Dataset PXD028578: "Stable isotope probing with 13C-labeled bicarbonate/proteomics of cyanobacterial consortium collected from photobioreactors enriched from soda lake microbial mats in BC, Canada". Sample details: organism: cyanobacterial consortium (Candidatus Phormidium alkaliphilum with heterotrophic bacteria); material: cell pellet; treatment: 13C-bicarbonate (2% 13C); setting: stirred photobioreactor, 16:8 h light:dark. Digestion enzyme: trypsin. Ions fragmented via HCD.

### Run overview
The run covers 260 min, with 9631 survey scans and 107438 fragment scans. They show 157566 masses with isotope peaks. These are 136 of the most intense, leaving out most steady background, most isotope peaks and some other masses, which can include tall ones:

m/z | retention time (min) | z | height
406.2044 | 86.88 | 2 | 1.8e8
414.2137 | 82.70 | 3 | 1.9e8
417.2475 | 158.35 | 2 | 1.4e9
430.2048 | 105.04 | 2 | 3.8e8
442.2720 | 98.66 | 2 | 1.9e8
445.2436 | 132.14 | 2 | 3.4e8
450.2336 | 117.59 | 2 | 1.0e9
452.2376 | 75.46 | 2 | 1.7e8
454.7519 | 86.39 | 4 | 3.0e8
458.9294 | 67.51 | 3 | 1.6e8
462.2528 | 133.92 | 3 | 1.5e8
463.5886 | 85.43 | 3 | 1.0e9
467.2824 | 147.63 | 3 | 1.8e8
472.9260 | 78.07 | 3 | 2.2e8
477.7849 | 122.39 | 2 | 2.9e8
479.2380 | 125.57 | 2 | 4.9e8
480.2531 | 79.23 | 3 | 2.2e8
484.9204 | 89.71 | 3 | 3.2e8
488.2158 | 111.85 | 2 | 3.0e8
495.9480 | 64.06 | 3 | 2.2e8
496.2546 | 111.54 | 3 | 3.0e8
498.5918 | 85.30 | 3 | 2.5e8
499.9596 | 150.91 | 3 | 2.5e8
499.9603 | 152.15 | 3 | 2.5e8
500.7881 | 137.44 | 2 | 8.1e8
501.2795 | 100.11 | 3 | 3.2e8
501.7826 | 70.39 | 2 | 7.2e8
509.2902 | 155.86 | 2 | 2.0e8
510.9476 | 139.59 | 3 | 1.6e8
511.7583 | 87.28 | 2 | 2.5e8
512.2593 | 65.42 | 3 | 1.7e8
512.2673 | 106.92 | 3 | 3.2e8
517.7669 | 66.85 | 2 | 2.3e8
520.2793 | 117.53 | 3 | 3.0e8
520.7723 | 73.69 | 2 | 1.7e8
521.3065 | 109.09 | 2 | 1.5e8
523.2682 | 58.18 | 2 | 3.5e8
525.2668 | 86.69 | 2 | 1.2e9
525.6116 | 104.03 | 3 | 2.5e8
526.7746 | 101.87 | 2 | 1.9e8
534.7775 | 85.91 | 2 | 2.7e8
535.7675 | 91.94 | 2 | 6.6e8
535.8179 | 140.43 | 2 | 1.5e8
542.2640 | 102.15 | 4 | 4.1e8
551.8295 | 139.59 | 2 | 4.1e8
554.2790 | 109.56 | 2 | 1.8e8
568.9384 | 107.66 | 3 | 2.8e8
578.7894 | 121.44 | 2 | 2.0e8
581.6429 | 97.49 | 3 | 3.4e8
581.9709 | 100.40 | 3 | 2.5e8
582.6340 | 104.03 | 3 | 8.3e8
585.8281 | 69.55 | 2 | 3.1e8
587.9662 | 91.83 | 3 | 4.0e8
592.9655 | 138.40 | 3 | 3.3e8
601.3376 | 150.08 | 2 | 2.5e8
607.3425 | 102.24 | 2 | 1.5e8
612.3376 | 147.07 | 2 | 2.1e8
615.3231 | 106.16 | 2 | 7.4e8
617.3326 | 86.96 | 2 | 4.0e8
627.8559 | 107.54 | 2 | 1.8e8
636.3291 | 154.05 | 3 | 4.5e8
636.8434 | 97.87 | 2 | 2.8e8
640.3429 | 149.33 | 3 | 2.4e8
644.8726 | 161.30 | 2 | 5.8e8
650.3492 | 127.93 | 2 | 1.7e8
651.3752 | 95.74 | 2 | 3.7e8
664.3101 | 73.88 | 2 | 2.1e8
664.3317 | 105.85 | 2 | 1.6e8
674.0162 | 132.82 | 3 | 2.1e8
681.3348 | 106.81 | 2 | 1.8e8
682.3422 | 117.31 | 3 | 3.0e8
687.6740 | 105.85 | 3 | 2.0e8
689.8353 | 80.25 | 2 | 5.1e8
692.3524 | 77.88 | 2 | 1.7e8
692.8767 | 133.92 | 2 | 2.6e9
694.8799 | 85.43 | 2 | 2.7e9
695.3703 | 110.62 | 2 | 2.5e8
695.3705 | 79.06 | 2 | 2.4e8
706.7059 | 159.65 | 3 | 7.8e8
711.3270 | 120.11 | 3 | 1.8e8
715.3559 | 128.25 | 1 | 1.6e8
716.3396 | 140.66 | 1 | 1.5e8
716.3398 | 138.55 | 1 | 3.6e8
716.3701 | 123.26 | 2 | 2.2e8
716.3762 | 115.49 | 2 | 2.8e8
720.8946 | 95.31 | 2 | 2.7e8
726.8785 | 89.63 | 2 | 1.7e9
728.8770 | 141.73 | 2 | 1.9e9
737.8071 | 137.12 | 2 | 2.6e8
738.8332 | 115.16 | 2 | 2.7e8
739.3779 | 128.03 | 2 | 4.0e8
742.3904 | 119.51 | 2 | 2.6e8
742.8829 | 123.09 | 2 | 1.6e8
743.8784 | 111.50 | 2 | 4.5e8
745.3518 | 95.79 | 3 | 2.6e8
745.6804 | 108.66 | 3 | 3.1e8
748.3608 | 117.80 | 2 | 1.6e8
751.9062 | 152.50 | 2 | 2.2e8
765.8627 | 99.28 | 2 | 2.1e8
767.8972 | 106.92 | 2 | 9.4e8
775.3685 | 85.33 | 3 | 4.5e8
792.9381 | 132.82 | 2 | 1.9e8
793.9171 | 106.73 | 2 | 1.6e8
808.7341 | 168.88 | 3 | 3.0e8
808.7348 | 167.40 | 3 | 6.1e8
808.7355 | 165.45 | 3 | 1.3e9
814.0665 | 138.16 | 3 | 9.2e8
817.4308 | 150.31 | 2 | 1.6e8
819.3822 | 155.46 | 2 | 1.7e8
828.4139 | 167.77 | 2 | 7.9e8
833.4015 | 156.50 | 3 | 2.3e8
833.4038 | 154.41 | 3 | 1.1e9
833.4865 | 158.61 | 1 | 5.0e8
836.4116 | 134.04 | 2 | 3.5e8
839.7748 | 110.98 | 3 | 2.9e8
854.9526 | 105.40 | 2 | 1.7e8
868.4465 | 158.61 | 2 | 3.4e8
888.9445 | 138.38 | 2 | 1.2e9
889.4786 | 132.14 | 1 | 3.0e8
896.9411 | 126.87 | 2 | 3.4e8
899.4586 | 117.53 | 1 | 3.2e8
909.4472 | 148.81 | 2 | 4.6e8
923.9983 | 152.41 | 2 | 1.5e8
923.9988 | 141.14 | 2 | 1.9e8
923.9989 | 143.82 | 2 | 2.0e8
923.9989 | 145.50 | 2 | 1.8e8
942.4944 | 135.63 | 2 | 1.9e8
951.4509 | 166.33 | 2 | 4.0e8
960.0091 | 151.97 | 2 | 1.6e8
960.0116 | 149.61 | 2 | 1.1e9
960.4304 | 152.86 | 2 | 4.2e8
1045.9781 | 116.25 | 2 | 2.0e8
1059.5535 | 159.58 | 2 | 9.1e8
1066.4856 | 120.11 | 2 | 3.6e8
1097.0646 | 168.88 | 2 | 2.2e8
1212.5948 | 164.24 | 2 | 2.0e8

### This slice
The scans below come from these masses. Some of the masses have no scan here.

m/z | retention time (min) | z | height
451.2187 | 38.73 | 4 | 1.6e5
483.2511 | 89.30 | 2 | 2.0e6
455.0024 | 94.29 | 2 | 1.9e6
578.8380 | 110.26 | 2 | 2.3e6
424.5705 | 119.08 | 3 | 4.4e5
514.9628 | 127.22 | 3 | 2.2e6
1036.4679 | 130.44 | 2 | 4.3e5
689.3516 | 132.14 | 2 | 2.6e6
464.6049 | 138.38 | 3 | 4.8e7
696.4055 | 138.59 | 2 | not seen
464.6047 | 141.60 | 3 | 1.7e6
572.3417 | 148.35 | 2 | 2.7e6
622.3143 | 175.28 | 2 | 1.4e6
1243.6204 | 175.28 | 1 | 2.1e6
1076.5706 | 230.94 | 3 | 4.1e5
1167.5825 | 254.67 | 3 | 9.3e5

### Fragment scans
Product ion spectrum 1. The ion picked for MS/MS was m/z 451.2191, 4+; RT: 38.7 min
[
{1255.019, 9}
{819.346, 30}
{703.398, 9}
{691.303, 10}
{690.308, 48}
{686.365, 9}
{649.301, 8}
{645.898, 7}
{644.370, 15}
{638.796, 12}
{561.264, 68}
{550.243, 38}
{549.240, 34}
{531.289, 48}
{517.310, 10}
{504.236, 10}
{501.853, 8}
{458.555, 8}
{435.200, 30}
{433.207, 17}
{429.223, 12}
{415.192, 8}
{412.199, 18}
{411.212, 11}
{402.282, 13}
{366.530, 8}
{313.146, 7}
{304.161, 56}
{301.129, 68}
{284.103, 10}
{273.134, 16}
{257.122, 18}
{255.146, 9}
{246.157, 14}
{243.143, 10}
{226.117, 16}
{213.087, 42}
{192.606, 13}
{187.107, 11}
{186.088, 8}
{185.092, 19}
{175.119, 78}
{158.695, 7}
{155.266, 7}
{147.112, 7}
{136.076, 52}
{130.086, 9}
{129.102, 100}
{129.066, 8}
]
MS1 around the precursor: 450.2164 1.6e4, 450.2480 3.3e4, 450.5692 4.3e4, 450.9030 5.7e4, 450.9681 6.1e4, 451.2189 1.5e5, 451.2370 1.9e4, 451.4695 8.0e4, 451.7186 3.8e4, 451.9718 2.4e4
Annotation:
m/z 175.119: y1+
m/z 304.161: y2+
m/z 433.207: y3+
m/z 504.236: y4+
m/z 561.264: y5+
m/z 690.308: y6+
m/z 819.346: y7+
m/z 429.223: b3+
m/z 649.301: b11++
m/z 415.192: y3-H2O+
m/z 411.212: b3-H2O+
m/z 412.199: b3-NH3+
m/z 136.076: imm. Y
Proposed sequence: KYHPDVNKEEGAEER with an M+1 precursor, firm, 98%

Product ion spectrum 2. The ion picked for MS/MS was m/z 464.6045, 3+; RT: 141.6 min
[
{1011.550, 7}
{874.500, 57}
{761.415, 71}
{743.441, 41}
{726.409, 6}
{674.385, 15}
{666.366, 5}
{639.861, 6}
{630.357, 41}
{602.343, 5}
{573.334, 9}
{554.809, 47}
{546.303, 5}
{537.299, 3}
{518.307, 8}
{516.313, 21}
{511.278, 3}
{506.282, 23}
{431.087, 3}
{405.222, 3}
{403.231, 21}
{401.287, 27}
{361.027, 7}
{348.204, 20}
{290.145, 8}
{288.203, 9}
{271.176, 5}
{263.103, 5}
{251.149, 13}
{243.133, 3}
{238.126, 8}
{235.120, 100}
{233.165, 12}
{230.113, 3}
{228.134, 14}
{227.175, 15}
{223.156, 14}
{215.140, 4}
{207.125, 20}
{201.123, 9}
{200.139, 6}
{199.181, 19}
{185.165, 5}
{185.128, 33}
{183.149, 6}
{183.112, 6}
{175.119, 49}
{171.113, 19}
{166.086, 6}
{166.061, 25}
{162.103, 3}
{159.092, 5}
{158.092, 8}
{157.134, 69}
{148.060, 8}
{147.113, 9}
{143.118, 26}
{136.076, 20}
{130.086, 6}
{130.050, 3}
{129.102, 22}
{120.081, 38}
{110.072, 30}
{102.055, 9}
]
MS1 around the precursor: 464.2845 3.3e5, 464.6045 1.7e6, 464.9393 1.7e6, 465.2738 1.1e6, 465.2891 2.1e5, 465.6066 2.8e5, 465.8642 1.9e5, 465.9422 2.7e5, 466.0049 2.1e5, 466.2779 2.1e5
Annotation:
m/z 175.119: y1+
m/z 288.203: y2+
m/z 401.287: y3+
m/z 516.313: y4+
m/z 573.334: y5+
m/z 674.385: y6+
m/z 761.415: y7+
m/z 874.500: y8+
m/z 1011.550: y9+
m/z 506.282: y9++
m/z 554.809: y10++
m/z 639.861: y12++
m/z 171.113: b2+
m/z 518.307: b5+
m/z 158.092: y1-NH3+
m/z 271.176: y2-NH3+
m/z 602.343: y11-H2O++
m/z 143.118: a2+
m/z 348.204: IPH internal
m/z 405.222: GIPH internal
m/z 110.072: imm. H
Proposed sequence: LGIPHISTGDILR, firm, 99%

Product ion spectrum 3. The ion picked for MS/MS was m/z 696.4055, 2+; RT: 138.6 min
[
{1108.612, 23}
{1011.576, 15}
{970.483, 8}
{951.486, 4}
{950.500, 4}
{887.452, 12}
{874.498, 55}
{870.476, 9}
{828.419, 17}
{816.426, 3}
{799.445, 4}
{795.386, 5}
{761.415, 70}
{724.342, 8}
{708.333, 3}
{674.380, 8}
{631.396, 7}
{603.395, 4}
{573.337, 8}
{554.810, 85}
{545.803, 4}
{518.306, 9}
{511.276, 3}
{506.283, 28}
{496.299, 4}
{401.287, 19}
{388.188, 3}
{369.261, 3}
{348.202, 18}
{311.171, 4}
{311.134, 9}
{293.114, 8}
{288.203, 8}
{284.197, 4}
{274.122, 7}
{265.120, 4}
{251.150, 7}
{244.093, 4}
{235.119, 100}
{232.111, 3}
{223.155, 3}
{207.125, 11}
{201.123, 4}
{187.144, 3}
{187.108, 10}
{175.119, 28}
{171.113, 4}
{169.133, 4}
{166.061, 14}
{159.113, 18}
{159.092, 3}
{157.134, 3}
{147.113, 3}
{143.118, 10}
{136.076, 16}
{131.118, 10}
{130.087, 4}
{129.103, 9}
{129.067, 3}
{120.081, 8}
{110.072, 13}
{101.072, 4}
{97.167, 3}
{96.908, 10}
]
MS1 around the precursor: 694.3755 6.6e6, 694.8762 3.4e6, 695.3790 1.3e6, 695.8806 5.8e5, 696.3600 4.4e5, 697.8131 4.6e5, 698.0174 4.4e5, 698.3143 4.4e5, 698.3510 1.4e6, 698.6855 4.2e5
Same neutral mass as scan 2, at another charge, but 3 min earlier. Shared peaks include scan 2's y2+, y3+, y5+, y6+, y7+, y8+, y9++ and y10++.
Annotation:
m/z 175.119: y1+
m/z 288.203: y2+
m/z 401.287: y3+
m/z 573.337: y5+
m/z 674.380: y6+
m/z 761.415: y7+
m/z 874.498: y8+
m/z 506.283: y9++
m/z 1108.612: y10+
m/z 554.810: y10++
m/z 171.113: b2+
m/z 284.197: b3+
m/z 518.306: b5+
m/z 631.396: b6+
m/z 545.803: y10-H2O++
m/z 143.118: a2+
m/z 603.395: a6+
m/z 201.123: IS internal
m/z 207.125: PH-CO internal
m/z 223.155: HI-CO internal
m/z 235.119: PH internal
m/z 251.150: HI internal
m/z 348.202: IPH internal
m/z 110.072: imm. H
Proposed sequence: LGIPHISTGDILR, firm, 99%

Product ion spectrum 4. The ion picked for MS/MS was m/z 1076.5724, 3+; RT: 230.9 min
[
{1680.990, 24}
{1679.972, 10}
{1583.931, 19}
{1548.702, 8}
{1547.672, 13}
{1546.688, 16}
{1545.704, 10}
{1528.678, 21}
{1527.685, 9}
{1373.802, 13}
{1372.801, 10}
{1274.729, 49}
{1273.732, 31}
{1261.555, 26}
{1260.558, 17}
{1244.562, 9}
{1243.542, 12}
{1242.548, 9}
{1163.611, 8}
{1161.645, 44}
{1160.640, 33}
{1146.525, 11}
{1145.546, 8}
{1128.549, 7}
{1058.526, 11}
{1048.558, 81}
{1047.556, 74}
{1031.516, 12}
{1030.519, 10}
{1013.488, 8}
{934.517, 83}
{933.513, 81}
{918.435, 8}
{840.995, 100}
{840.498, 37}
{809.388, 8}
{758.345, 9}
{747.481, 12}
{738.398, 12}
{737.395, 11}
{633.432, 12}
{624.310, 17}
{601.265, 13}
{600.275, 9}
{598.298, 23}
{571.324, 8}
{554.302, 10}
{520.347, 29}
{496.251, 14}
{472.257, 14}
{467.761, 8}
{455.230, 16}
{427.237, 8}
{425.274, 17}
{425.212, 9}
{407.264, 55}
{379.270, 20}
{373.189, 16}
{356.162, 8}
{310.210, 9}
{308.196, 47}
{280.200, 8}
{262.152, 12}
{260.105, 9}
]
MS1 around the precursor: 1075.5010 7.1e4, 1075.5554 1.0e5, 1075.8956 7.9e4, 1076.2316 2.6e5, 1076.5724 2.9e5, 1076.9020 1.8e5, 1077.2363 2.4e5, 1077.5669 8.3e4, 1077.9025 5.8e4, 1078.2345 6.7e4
Annotation:
m/z 262.152: y2+
m/z 425.212: y3+
m/z 496.251: y4+
m/z 624.310: y5+
m/z 737.395: y6+
m/z 933.513: y8+
m/z 1047.556: y9+
m/z 1160.640: y10+
m/z 1273.732: y11+
m/z 1372.801: y12+
m/z 1679.972: y15+
m/z 840.498: y15++
m/z 934.517: y17++
m/z 260.105: b2+
m/z 373.189: b3+
m/z 472.257: b4+
m/z 571.324: b5+
m/z 1030.519: b9+
m/z 1145.546: b10+
m/z 1260.558: b11+
m/z 1545.704: b14+
m/z 356.162: b3-NH3+
m/z 455.230: b4-NH3+
m/z 554.302: b5-NH3+
m/z 1013.488: b9-NH3+
m/z 1242.548: b11-H2O+
m/z 1243.542: b11-NH3+
m/z 1527.685: b14-H2O+
m/z 1528.678: b14-NH3+
m/z 308.196: PPL internal
m/z 310.210: PLV internal
m/z 407.264: PPLV internal
m/z 520.347: PPLVL internal
m/z 633.432: PPLVLI internal
m/z 738.398: y6+ 13C
m/z 840.995: y15++ 13C
m/z 1031.516: b9+ 13C
m/z 1048.558: y9+ 13C
m/z 1161.645: y10+ 13C
m/z 1261.555: b11+ 13C
m/z 1274.729: y11+ 13C
m/z 1373.802: y12+ 13C
Proposed sequence: QMLVVDC[Carbamidomethyl]ALDDPSTPPLVLINPVIQAYSR with an M+3 precursor, good, 90%

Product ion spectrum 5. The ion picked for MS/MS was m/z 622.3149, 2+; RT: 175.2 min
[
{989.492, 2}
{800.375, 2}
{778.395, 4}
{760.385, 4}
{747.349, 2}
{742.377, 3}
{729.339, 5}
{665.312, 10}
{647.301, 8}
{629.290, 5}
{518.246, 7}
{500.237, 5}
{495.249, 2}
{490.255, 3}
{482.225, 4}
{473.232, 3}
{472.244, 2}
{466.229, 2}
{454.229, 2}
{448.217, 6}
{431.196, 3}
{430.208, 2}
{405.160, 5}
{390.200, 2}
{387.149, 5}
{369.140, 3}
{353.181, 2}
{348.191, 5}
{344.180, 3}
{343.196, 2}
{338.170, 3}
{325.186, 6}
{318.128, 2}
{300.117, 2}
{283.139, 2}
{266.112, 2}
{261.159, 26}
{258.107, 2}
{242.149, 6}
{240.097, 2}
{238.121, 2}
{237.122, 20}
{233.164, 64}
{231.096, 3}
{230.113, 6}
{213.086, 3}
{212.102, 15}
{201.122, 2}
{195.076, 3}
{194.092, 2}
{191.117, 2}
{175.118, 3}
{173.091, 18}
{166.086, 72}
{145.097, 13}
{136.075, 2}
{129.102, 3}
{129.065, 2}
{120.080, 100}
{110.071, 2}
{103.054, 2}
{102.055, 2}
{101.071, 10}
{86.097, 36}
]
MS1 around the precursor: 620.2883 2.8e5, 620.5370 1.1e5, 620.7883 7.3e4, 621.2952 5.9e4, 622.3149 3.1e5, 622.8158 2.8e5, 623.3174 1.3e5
Annotation:
m/z 166.086: y1+
m/z 237.122: y2+
m/z 338.170: y3+
m/z 466.229: y4+
m/z 261.159: b2+
m/z 348.191: b3+
m/z 665.312: b6+
m/z 778.395: b7+
m/z 448.217: y4-H2O+
m/z 647.301: b6-H2O+
m/z 760.385: b7-H2O+
m/z 989.492: b9-H2O+
m/z 233.164: a2+
m/z 145.097: TA-CO internal
m/z 173.091: TA internal
m/z 201.122: LS internal
m/z 212.102: QT-H2O internal
m/z 213.086: TE-H2O internal
m/z 230.113: QT internal
m/z 231.096: TE internal
m/z 242.149: IQ internal
m/z 300.117: STE-H2O internal
m/z 318.128: STE internal
m/z 325.186: IQT-H2O internal
m/z 343.196: IQT internal
m/z 344.180: TEI internal
m/z 405.160: SSTE internal
m/z 86.097: imm. L/I
m/z 101.071: imm. Q
m/z 102.055: imm. E
m/z 120.080: imm. F
Proposed sequence: FLSSTEIQTAF, firm, 99%

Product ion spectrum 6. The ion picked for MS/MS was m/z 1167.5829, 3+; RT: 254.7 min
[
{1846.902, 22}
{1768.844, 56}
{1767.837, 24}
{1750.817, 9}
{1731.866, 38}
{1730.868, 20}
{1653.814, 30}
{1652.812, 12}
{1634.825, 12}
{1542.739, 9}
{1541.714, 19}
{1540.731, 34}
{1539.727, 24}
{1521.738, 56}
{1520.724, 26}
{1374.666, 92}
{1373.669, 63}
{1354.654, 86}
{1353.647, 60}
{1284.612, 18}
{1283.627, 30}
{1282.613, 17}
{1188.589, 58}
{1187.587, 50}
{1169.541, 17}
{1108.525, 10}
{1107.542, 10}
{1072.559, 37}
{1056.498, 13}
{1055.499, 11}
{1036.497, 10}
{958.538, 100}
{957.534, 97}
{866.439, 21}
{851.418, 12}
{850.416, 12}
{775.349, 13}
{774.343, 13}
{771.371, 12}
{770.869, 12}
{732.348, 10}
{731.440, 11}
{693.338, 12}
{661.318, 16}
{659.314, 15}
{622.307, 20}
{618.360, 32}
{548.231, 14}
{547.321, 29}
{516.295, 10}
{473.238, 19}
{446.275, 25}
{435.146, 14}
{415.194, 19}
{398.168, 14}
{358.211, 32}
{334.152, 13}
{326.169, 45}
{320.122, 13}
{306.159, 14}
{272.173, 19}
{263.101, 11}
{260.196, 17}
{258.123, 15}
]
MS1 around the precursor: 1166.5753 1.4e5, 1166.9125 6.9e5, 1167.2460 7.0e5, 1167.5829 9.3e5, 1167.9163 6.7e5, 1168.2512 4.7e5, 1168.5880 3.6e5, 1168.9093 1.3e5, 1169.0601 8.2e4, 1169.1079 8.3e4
Annotation:
m/z 260.196: y2+
m/z 446.275: y3+
m/z 547.321: y4+
m/z 618.360: y5+
m/z 731.440: y6+
m/z 957.534: y8+
m/z 1072.559: y9+
m/z 1187.587: y10+
m/z 1373.669: y11+
m/z 1520.724: y12+
m/z 1730.868: y14+
m/z 263.101: b2+
m/z 320.122: b3+
m/z 435.146: b4+
m/z 548.231: b5+
m/z 661.318: b6+
m/z 732.348: b7+
m/z 1282.613: b11+
m/z 1353.647: b12+
m/z 1539.727: b13+
m/z 1652.812: b14+
m/z 1767.837: b15+
m/z 1374.666: y22-H2O++
m/z 1750.817: b15-NH3+
m/z 258.123: AW internal
m/z 306.159: FW-CO internal
m/z 326.169: IDP internal
m/z 334.152: FW internal
m/z 358.211: PLF internal
m/z 415.194: WID internal
m/z 473.238: DPLF internal
m/z 659.314: PLFWD internal
m/z 774.343: PLFWDD internal
m/z 775.349: PLFWDD internal 13C
m/z 958.538: y8+ 13C
m/z 1188.589: y10+ 13C
m/z 1283.627: b11+ 13C
m/z 1354.654: b12+ 13C
m/z 1521.738: y12+ 13C
m/z 1540.731: b13+ 13C
m/z 1653.814: b14+ 13C
m/z 1731.866: y14+ 13C
m/z 1768.844: b15+ 13C
Proposed sequence: DFGDLLAWHNLAWIDPLFWDDPEIATWLK with an M+3 precursor, firm, 99%

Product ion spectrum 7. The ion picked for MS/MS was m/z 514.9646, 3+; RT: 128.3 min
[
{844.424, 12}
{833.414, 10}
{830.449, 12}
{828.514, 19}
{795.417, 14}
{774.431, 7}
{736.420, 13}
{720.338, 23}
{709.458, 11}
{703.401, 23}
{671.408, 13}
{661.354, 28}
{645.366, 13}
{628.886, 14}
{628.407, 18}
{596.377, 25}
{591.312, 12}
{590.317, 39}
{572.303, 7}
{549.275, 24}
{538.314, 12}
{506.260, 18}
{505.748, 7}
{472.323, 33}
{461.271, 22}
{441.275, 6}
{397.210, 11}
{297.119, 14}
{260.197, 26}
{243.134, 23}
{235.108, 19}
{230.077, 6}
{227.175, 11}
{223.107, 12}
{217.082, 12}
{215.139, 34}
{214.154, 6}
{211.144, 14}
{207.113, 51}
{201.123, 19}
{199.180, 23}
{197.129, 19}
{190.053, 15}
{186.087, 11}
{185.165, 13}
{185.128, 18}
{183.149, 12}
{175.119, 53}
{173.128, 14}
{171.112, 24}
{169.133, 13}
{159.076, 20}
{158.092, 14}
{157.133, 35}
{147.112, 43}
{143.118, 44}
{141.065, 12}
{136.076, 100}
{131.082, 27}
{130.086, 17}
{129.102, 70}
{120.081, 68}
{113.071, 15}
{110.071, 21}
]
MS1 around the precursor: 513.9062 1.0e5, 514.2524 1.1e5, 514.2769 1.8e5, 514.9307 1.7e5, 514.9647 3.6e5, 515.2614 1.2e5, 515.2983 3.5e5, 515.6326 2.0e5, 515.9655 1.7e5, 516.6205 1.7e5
Annotation:
m/z 147.112: y1+
m/z 260.197: y2+
m/z 828.514: y7+
m/z 736.420: y13++
m/z 159.076: b2+
m/z 129.102: y1-H2O+
m/z 130.086: y1-NH3+
m/z 141.065: b2-H2O+
m/z 131.082: a2+
Proposed sequence: ASEGELKELNLVLK, good, 90%

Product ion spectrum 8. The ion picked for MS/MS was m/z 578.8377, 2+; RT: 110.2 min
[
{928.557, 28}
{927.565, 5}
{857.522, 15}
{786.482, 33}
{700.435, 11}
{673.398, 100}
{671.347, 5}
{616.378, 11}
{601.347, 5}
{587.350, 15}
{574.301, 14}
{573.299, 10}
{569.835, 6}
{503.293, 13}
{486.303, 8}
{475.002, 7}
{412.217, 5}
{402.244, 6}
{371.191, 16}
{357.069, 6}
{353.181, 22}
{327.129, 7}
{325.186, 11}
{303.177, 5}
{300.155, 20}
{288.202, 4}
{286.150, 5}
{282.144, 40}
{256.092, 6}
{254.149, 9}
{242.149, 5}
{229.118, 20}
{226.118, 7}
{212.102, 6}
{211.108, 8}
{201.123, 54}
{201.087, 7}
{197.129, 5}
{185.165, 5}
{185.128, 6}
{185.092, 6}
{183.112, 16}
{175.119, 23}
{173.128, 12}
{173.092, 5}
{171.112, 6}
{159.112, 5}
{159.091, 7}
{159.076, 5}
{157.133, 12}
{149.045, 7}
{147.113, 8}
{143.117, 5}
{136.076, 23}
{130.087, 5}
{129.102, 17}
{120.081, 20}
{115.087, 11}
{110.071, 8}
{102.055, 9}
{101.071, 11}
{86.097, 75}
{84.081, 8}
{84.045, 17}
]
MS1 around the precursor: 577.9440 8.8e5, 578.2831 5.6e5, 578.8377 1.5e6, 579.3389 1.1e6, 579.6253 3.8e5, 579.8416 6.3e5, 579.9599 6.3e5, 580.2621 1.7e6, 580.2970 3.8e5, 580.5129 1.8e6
Annotation:
m/z 175.119: y1+
m/z 303.177: y2+
m/z 402.244: y3+
m/z 503.293: y4+
m/z 616.378: y5+
m/z 673.398: y6+
m/z 786.482: y7+
m/z 857.522: y8+
m/z 928.557: y9+
m/z 229.118: b2+
m/z 300.155: b3+
m/z 371.191: b4+
m/z 286.150: y2-NH3+
m/z 211.108: b2-H2O+
m/z 282.144: b3-H2O+
m/z 353.181: b4-H2O+
m/z 102.055: a1+
m/z 201.123: a2+
m/z 569.835: precursor-H2O++
m/z 143.117: VA-CO internal
m/z 157.133: AI-CO internal
m/z 171.112: VA internal
m/z 185.128: AI internal
m/z 242.149: VAA internal
m/z 84.045: imm. E-H2O
m/z 86.097: imm. L/I
m/z 101.071: imm. Q
Proposed sequence: EVAAIGLTVQR, firm, 99%

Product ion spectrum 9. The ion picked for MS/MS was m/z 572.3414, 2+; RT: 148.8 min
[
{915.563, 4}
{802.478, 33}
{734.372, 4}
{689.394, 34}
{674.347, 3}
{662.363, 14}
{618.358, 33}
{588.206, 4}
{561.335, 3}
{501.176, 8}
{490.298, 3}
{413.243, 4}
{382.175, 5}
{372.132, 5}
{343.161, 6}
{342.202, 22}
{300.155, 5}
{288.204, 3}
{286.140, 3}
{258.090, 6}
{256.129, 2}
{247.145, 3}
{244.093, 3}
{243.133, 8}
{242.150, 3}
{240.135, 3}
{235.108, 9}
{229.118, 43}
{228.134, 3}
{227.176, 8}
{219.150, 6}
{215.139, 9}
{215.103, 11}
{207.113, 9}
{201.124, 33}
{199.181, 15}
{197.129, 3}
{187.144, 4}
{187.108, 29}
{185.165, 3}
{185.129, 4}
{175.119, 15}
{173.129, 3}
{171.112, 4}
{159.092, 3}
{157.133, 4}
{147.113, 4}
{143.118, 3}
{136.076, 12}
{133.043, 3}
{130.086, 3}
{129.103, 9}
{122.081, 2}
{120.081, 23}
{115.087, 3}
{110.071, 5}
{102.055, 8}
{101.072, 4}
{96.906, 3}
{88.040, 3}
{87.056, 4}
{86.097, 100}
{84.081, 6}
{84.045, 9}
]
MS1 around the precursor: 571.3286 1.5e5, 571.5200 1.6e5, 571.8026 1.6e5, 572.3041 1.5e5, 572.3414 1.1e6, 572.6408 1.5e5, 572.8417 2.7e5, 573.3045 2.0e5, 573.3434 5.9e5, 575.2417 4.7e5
Annotation:
m/z 175.119: y1+
m/z 288.204: y2+
m/z 490.298: y4+
m/z 561.335: y5+
m/z 618.358: y6+
m/z 689.394: y7+
m/z 802.478: y8+
m/z 915.563: y9+
m/z 229.118: b2+
m/z 342.202: b3+
m/z 88.040: a1+
m/z 201.124: a2+
m/z 157.133: LA-CO internal
m/z 185.129: LA internal
m/z 187.144: TL-CO internal
m/z 197.129: TL-H2O internal
m/z 199.181: LI-CO internal
m/z 215.139: TL internal
m/z 227.176: LI internal
m/z 242.150: LAG internal
m/z 86.097: imm. L/I
Proposed sequence: DLILAGATTLR, firm, 99%

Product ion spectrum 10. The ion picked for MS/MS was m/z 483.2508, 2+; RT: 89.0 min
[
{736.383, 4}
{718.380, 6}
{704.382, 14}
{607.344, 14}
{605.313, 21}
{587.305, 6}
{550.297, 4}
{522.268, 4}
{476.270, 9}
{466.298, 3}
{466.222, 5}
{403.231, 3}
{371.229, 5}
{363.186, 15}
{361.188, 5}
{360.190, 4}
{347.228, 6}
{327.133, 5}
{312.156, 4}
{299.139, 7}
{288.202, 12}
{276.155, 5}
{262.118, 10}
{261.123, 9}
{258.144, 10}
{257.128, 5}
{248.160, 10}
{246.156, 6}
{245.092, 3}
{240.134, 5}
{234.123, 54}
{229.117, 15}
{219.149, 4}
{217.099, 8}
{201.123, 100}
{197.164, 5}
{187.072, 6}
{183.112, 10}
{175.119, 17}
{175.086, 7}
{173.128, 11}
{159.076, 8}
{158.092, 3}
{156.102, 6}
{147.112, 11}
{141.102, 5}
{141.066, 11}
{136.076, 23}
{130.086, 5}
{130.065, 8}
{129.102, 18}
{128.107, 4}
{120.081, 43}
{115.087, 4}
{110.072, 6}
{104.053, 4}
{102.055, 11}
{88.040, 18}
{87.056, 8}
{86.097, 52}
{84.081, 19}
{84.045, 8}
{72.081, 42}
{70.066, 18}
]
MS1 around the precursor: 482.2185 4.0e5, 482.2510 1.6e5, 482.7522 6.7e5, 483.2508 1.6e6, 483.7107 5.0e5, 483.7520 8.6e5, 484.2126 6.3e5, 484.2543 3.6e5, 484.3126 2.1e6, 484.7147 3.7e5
Annotation:
m/z 147.112: y1+
m/z 276.155: y2+
m/z 363.186: y3+
m/z 476.270: y4+
m/z 605.313: y5+
m/z 704.382: y6+
m/z 262.118: b2+
m/z 361.188: b3+
m/z 129.102: y1-H2O+
m/z 130.086: y1-NH3+
m/z 258.144: y2-H2O+
m/z 587.305: y5-H2O+
m/z 245.092: b2-NH3+
m/z 87.056: a1+
m/z 234.123: a2+
m/z 72.081: imm. V
m/z 84.045: imm. E-H2O
m/z 84.081: imm. K-NH3
m/z 86.097: imm. L/I
m/z 102.055: imm. E
m/z 120.081: imm. F
Proposed sequence: NFVELSEK, firm, 99%

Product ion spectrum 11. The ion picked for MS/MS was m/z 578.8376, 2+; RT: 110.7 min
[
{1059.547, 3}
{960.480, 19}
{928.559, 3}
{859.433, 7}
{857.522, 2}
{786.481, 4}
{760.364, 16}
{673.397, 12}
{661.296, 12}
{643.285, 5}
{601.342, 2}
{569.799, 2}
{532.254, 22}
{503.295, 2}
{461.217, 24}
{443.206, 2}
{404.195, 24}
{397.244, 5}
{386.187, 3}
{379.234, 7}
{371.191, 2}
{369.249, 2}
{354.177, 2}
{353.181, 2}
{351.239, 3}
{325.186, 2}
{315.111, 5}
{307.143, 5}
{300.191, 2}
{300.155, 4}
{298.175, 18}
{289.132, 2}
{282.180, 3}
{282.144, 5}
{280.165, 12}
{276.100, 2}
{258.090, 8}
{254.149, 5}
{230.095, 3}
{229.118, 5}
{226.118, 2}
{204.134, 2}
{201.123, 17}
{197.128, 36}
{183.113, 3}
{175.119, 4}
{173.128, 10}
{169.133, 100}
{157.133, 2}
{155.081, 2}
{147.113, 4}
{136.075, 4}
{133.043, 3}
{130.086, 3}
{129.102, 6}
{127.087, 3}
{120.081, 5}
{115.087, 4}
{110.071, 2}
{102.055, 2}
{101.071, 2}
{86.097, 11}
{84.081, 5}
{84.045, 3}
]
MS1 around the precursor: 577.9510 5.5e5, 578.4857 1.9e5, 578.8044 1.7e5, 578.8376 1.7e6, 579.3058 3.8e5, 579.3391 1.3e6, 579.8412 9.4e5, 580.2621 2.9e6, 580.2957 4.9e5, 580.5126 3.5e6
The same precursor as scan 8. Recurring here: scan 8's b3+, b4+, y1+, y4+, y6+, y7+, y8+ and y9+.
Annotation:
m/z 175.119: y1+
m/z 503.295: y4+
m/z 673.397: y6+
m/z 786.481: y7+
m/z 857.522: y8+
m/z 928.559: y9+
m/z 229.118: b2+
m/z 300.155: b3+
m/z 371.191: b4+
m/z 282.144: b3-H2O+
m/z 353.181: b4-H2O+
m/z 102.055: a1+
m/z 201.123: a2+
m/z 84.045: imm. E-H2O
m/z 86.097: imm. L/I
m/z 101.071: imm. Q
Proposed sequence: EVAAIGLTVQR, firm, 99%

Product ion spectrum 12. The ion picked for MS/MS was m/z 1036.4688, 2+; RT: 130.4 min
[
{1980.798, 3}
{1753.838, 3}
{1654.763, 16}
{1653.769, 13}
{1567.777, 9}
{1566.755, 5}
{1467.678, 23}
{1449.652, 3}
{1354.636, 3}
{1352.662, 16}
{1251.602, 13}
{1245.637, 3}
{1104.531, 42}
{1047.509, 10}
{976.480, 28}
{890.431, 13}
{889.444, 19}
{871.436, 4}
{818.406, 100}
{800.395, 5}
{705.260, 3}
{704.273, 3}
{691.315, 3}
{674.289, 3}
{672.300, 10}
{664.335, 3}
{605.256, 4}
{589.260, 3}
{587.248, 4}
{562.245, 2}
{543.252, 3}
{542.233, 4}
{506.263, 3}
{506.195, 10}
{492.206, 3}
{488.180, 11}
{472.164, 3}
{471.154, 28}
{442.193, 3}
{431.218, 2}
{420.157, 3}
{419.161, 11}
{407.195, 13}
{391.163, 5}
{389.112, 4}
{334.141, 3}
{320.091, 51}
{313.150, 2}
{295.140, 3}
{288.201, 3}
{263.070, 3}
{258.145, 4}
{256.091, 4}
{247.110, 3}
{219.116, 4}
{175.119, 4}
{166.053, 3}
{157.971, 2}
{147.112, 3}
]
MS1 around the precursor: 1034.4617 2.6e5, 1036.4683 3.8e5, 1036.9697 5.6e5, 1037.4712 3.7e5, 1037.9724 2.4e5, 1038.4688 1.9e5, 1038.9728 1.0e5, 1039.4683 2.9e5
Annotation:
m/z 147.112: y1+
m/z 407.195: y3+
m/z 506.263: y4+
m/z 664.335: y6+
m/z 818.406: y8+
m/z 889.444: y9+
m/z 976.480: y10+
m/z 1047.509: y11+
m/z 1104.531: y12+
m/z 1251.602: y13+
m/z 1352.662: y14+
m/z 1467.678: y15+
m/z 1566.755: y16+
m/z 1653.769: y17+
m/z 320.091: b3+
m/z 419.161: b4+
m/z 506.195: b5+
m/z 605.256: b6+
m/z 258.145: y2-H2O+
m/z 800.395: y8-H2O+
m/z 871.436: y9-H2O+
m/z 1449.652: y15-H2O+
m/z 256.091: b3-CH4SO+
m/z 442.193: b5-CH4SO+
m/z 488.180: b5-H2O+
m/z 587.248: b6-H2O+
m/z 391.163: a4+
m/z 219.116: M[Oxidation]V-CO internal
m/z 247.110: M[Oxidation]V internal
m/z 263.070: DM[Oxidation] internal
m/z 313.150: SAPG internal
m/z 334.141: M[Oxidation]VS internal
m/z 1654.763: y17+ 13C
Proposed sequence: GDM[Oxidation]VSVDTFGASAPGGTVMEK, firm, 99%

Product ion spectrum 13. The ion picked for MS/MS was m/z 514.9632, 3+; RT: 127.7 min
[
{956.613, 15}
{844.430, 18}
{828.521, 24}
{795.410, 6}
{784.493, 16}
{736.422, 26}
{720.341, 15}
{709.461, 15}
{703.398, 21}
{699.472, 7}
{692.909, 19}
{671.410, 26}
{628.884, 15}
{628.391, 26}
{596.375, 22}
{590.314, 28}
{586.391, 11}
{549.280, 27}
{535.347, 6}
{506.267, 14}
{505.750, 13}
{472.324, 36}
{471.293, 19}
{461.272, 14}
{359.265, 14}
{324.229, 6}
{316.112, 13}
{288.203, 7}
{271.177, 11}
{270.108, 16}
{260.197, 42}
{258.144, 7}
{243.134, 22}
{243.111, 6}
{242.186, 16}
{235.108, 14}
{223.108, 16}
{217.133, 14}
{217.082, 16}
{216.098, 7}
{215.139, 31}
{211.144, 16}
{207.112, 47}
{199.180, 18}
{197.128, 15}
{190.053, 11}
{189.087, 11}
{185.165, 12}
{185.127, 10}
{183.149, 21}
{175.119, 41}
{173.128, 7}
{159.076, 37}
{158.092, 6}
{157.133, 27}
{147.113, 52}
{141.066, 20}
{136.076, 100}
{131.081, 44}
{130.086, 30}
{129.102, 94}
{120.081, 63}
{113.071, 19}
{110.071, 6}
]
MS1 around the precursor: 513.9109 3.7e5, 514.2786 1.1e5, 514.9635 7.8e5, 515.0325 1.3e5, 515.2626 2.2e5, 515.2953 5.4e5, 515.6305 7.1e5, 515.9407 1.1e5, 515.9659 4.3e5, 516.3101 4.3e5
Same precursor as scan 7. Shared peaks include scan 7's b2+, y1+, y2+, y7+ and y13++.
Annotation:
m/z 147.113: y1+
m/z 260.197: y2+
m/z 359.265: y3+
m/z 586.391: y5+
m/z 699.472: y6+
m/z 828.521: y7+
m/z 956.613: y8+
m/z 535.347: y9++
m/z 628.391: y11++
m/z 692.909: y12++
m/z 736.422: y13++
m/z 159.076: b2+
m/z 129.102: y1-H2O+
m/z 130.086: y1-NH3+
m/z 242.186: y2-H2O+
m/z 141.066: b2-H2O+
m/z 270.108: b3-H2O+
m/z 131.081: a2+
m/z 316.112: EGE internal
Proposed sequence: ASEGELKELNLVLK, firm, 99%

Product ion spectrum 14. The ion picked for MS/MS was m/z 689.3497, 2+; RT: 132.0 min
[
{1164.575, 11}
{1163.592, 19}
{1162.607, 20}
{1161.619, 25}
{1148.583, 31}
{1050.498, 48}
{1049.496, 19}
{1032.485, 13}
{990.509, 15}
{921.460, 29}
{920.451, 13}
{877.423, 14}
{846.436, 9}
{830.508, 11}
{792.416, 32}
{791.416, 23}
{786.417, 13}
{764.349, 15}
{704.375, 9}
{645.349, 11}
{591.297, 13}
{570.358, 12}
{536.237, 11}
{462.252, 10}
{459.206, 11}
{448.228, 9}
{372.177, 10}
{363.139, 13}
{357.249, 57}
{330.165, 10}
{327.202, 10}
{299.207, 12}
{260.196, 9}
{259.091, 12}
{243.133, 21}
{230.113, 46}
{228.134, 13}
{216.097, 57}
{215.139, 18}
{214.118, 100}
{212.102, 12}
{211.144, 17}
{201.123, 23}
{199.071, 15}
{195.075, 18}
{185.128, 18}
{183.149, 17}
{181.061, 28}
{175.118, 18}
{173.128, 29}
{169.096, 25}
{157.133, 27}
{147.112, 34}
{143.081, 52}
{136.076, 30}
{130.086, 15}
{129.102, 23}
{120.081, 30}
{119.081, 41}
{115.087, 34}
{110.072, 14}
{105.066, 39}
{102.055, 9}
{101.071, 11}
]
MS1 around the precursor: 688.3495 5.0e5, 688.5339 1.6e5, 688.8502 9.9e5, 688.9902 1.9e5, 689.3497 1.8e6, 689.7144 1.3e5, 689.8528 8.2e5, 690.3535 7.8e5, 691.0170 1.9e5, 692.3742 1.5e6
Annotation:
m/z 147.112: y1+
m/z 536.237: y4+
m/z 764.349: y6+
m/z 990.509: y8+
m/z 1148.583: y10+
m/z 230.113: b2+
m/z 129.102: y1-H2O+
m/z 130.086: y1-NH3+
m/z 212.102: b2-H2O+
m/z 101.071: imm. Q
m/z 102.055: imm. E
Proposed sequence: TQSALLEVMEEK, good, 90%

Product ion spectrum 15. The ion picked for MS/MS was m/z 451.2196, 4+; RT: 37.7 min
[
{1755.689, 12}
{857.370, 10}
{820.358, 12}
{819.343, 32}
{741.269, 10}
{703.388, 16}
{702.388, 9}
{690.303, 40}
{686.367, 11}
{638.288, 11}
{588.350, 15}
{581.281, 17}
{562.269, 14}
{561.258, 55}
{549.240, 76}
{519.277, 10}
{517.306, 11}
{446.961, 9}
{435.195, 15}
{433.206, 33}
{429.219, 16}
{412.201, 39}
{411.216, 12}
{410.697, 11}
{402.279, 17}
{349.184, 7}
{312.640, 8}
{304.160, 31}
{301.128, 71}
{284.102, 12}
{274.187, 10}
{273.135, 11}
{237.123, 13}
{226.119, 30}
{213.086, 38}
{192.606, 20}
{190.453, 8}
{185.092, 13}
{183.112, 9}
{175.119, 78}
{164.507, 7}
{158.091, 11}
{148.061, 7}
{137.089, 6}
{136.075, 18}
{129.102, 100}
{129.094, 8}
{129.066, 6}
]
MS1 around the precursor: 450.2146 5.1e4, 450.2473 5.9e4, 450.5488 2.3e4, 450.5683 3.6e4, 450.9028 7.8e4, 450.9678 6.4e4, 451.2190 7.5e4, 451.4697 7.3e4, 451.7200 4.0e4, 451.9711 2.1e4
Annotation:
m/z 175.119: y1+
m/z 304.160: y2+
m/z 433.206: y3+
m/z 561.258: y5+
m/z 690.303: y6+
m/z 819.343: y7+
m/z 638.288: y11++
m/z 429.219: b3+
m/z 158.091: y1-NH3+
m/z 411.216: b3-H2O+
m/z 412.201: b3-NH3+
m/z 312.640: b5-NH3++
m/z 136.075: imm. Y
Proposed sequence: KYHPDVNKEEGAEER with an M+1 precursor, firm, 99%

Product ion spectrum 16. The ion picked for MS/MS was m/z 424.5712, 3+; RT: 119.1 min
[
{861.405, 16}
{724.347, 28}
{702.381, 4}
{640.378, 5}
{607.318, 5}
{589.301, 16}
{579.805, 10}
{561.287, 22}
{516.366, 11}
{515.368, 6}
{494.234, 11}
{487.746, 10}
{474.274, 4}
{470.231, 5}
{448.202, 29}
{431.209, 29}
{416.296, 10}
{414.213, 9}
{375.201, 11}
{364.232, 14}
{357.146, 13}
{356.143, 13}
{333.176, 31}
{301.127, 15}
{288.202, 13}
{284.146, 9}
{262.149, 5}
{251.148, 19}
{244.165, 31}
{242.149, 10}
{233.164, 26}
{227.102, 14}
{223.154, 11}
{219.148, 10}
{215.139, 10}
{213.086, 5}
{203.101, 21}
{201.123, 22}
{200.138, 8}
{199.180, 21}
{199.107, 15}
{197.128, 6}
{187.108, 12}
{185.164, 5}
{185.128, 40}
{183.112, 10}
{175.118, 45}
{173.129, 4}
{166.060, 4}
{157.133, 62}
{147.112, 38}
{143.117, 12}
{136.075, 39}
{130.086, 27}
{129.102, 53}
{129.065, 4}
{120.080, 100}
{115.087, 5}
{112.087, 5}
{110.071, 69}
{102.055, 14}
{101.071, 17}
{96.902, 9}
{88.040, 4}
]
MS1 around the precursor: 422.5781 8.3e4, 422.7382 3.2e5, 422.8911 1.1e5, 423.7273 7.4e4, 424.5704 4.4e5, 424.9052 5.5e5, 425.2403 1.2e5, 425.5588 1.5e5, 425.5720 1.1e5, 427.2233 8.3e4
Annotation:
m/z 147.112: y1+
m/z 333.176: y3+
m/z 448.202: y4+
m/z 561.287: y5+
m/z 724.347: y6+
m/z 861.405: y7+
m/z 431.209: y7++
m/z 487.746: y8++
m/z 579.805: y10++
m/z 185.128: b2+
m/z 129.102: y1-H2O+
m/z 130.086: y1-NH3+
m/z 157.133: a2+
m/z 364.232: LLH internal
m/z 414.213: LHY internal
m/z 88.040: imm. D
m/z 102.055: imm. E
m/z 110.071: imm. H
m/z 136.075: imm. Y
Proposed sequence: IALLHYLDGEK, firm, 99%

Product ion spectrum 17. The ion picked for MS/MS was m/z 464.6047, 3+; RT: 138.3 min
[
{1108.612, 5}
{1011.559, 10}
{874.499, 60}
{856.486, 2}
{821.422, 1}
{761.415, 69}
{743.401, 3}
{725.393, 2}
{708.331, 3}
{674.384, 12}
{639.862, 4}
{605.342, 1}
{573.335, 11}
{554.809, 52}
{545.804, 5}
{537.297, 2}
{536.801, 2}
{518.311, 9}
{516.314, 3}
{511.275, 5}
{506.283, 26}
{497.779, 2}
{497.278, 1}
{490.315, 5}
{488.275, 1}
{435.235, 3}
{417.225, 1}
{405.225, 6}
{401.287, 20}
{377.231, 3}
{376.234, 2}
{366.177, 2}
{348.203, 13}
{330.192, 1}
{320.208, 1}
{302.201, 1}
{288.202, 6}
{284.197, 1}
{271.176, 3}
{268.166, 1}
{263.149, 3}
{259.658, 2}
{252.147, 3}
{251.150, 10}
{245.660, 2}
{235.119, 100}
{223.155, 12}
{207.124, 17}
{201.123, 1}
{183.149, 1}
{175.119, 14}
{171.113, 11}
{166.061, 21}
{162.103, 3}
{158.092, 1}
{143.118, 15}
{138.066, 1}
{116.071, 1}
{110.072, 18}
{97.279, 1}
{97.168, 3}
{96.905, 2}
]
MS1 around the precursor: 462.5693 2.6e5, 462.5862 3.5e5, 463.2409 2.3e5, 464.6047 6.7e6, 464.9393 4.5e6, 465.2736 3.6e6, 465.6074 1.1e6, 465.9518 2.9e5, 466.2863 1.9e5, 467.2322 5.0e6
Same precursor as scan 2, but 3 min earlier. Recurring here: that scan's y5+, y6+, y7+, y8+, y9+, y9++, y10++ and y12++.
Annotation:
m/z 175.119: y1+
m/z 288.202: y2+
m/z 401.287: y3+
m/z 516.314: y4+
m/z 573.335: y5+
m/z 674.384: y6+
m/z 761.415: y7+
m/z 874.499: y8+
m/z 1011.559: y9+
m/z 506.283: y9++
m/z 1108.612: y10+
m/z 554.809: y10++
m/z 639.862: y12++
m/z 171.113: b2+
m/z 284.197: b3+
m/z 518.311: b5+
m/z 259.658: b5++
m/z 158.092: y1-NH3+
m/z 271.176: y2-NH3+
m/z 743.401: y7-H2O+
m/z 856.486: y8-H2O+
m/z 497.278: y9-H2O++
m/z 545.804: y10-H2O++
m/z 143.118: a2+
m/z 490.315: a5+
m/z 201.123: IS internal
m/z 207.124: PH-CO internal
m/z 223.155: HI-CO internal
m/z 235.119: PH internal
m/z 251.150: HI internal
m/z 268.166: GIP internal
m/z 348.203: IPH internal
m/z 405.225: GIPH internal
m/z 435.235: PHIS internal
m/z 110.072: imm. H
Proposed sequence: LGIPHISTGDILR, firm, 99%

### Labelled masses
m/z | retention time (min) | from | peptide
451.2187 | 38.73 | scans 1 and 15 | KYHPDVNKEEGAEER with an M+1 precursor
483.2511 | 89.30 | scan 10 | NFVELSEK
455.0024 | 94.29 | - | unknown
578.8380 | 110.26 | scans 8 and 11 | EVAAIGLTVQR
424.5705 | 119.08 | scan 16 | IALLHYLDGEK
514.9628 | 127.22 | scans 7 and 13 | ASEGELKELNLVLK
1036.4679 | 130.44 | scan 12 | GDM[Oxidation]VSVDTFGASAPGGTVMEK
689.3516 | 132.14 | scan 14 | TQSALLEVMEEK
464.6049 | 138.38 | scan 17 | LGIPHISTGDILR
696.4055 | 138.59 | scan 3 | LGIPHISTGDILR
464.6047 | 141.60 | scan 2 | LGIPHISTGDILR
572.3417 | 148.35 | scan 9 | DLILAGATTLR
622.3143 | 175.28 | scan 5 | FLSSTEIQTAF
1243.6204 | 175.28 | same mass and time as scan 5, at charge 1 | FLSSTEIQTAF
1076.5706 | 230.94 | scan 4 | QMLVVDC[Carbamidomethyl]ALDDPSTPPLVLINPVIQAYSR with an M+3 precursor
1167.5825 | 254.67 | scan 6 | DFGDLLAWHNLAWIDPLFWDDPEIATWLK with an M+3 precursor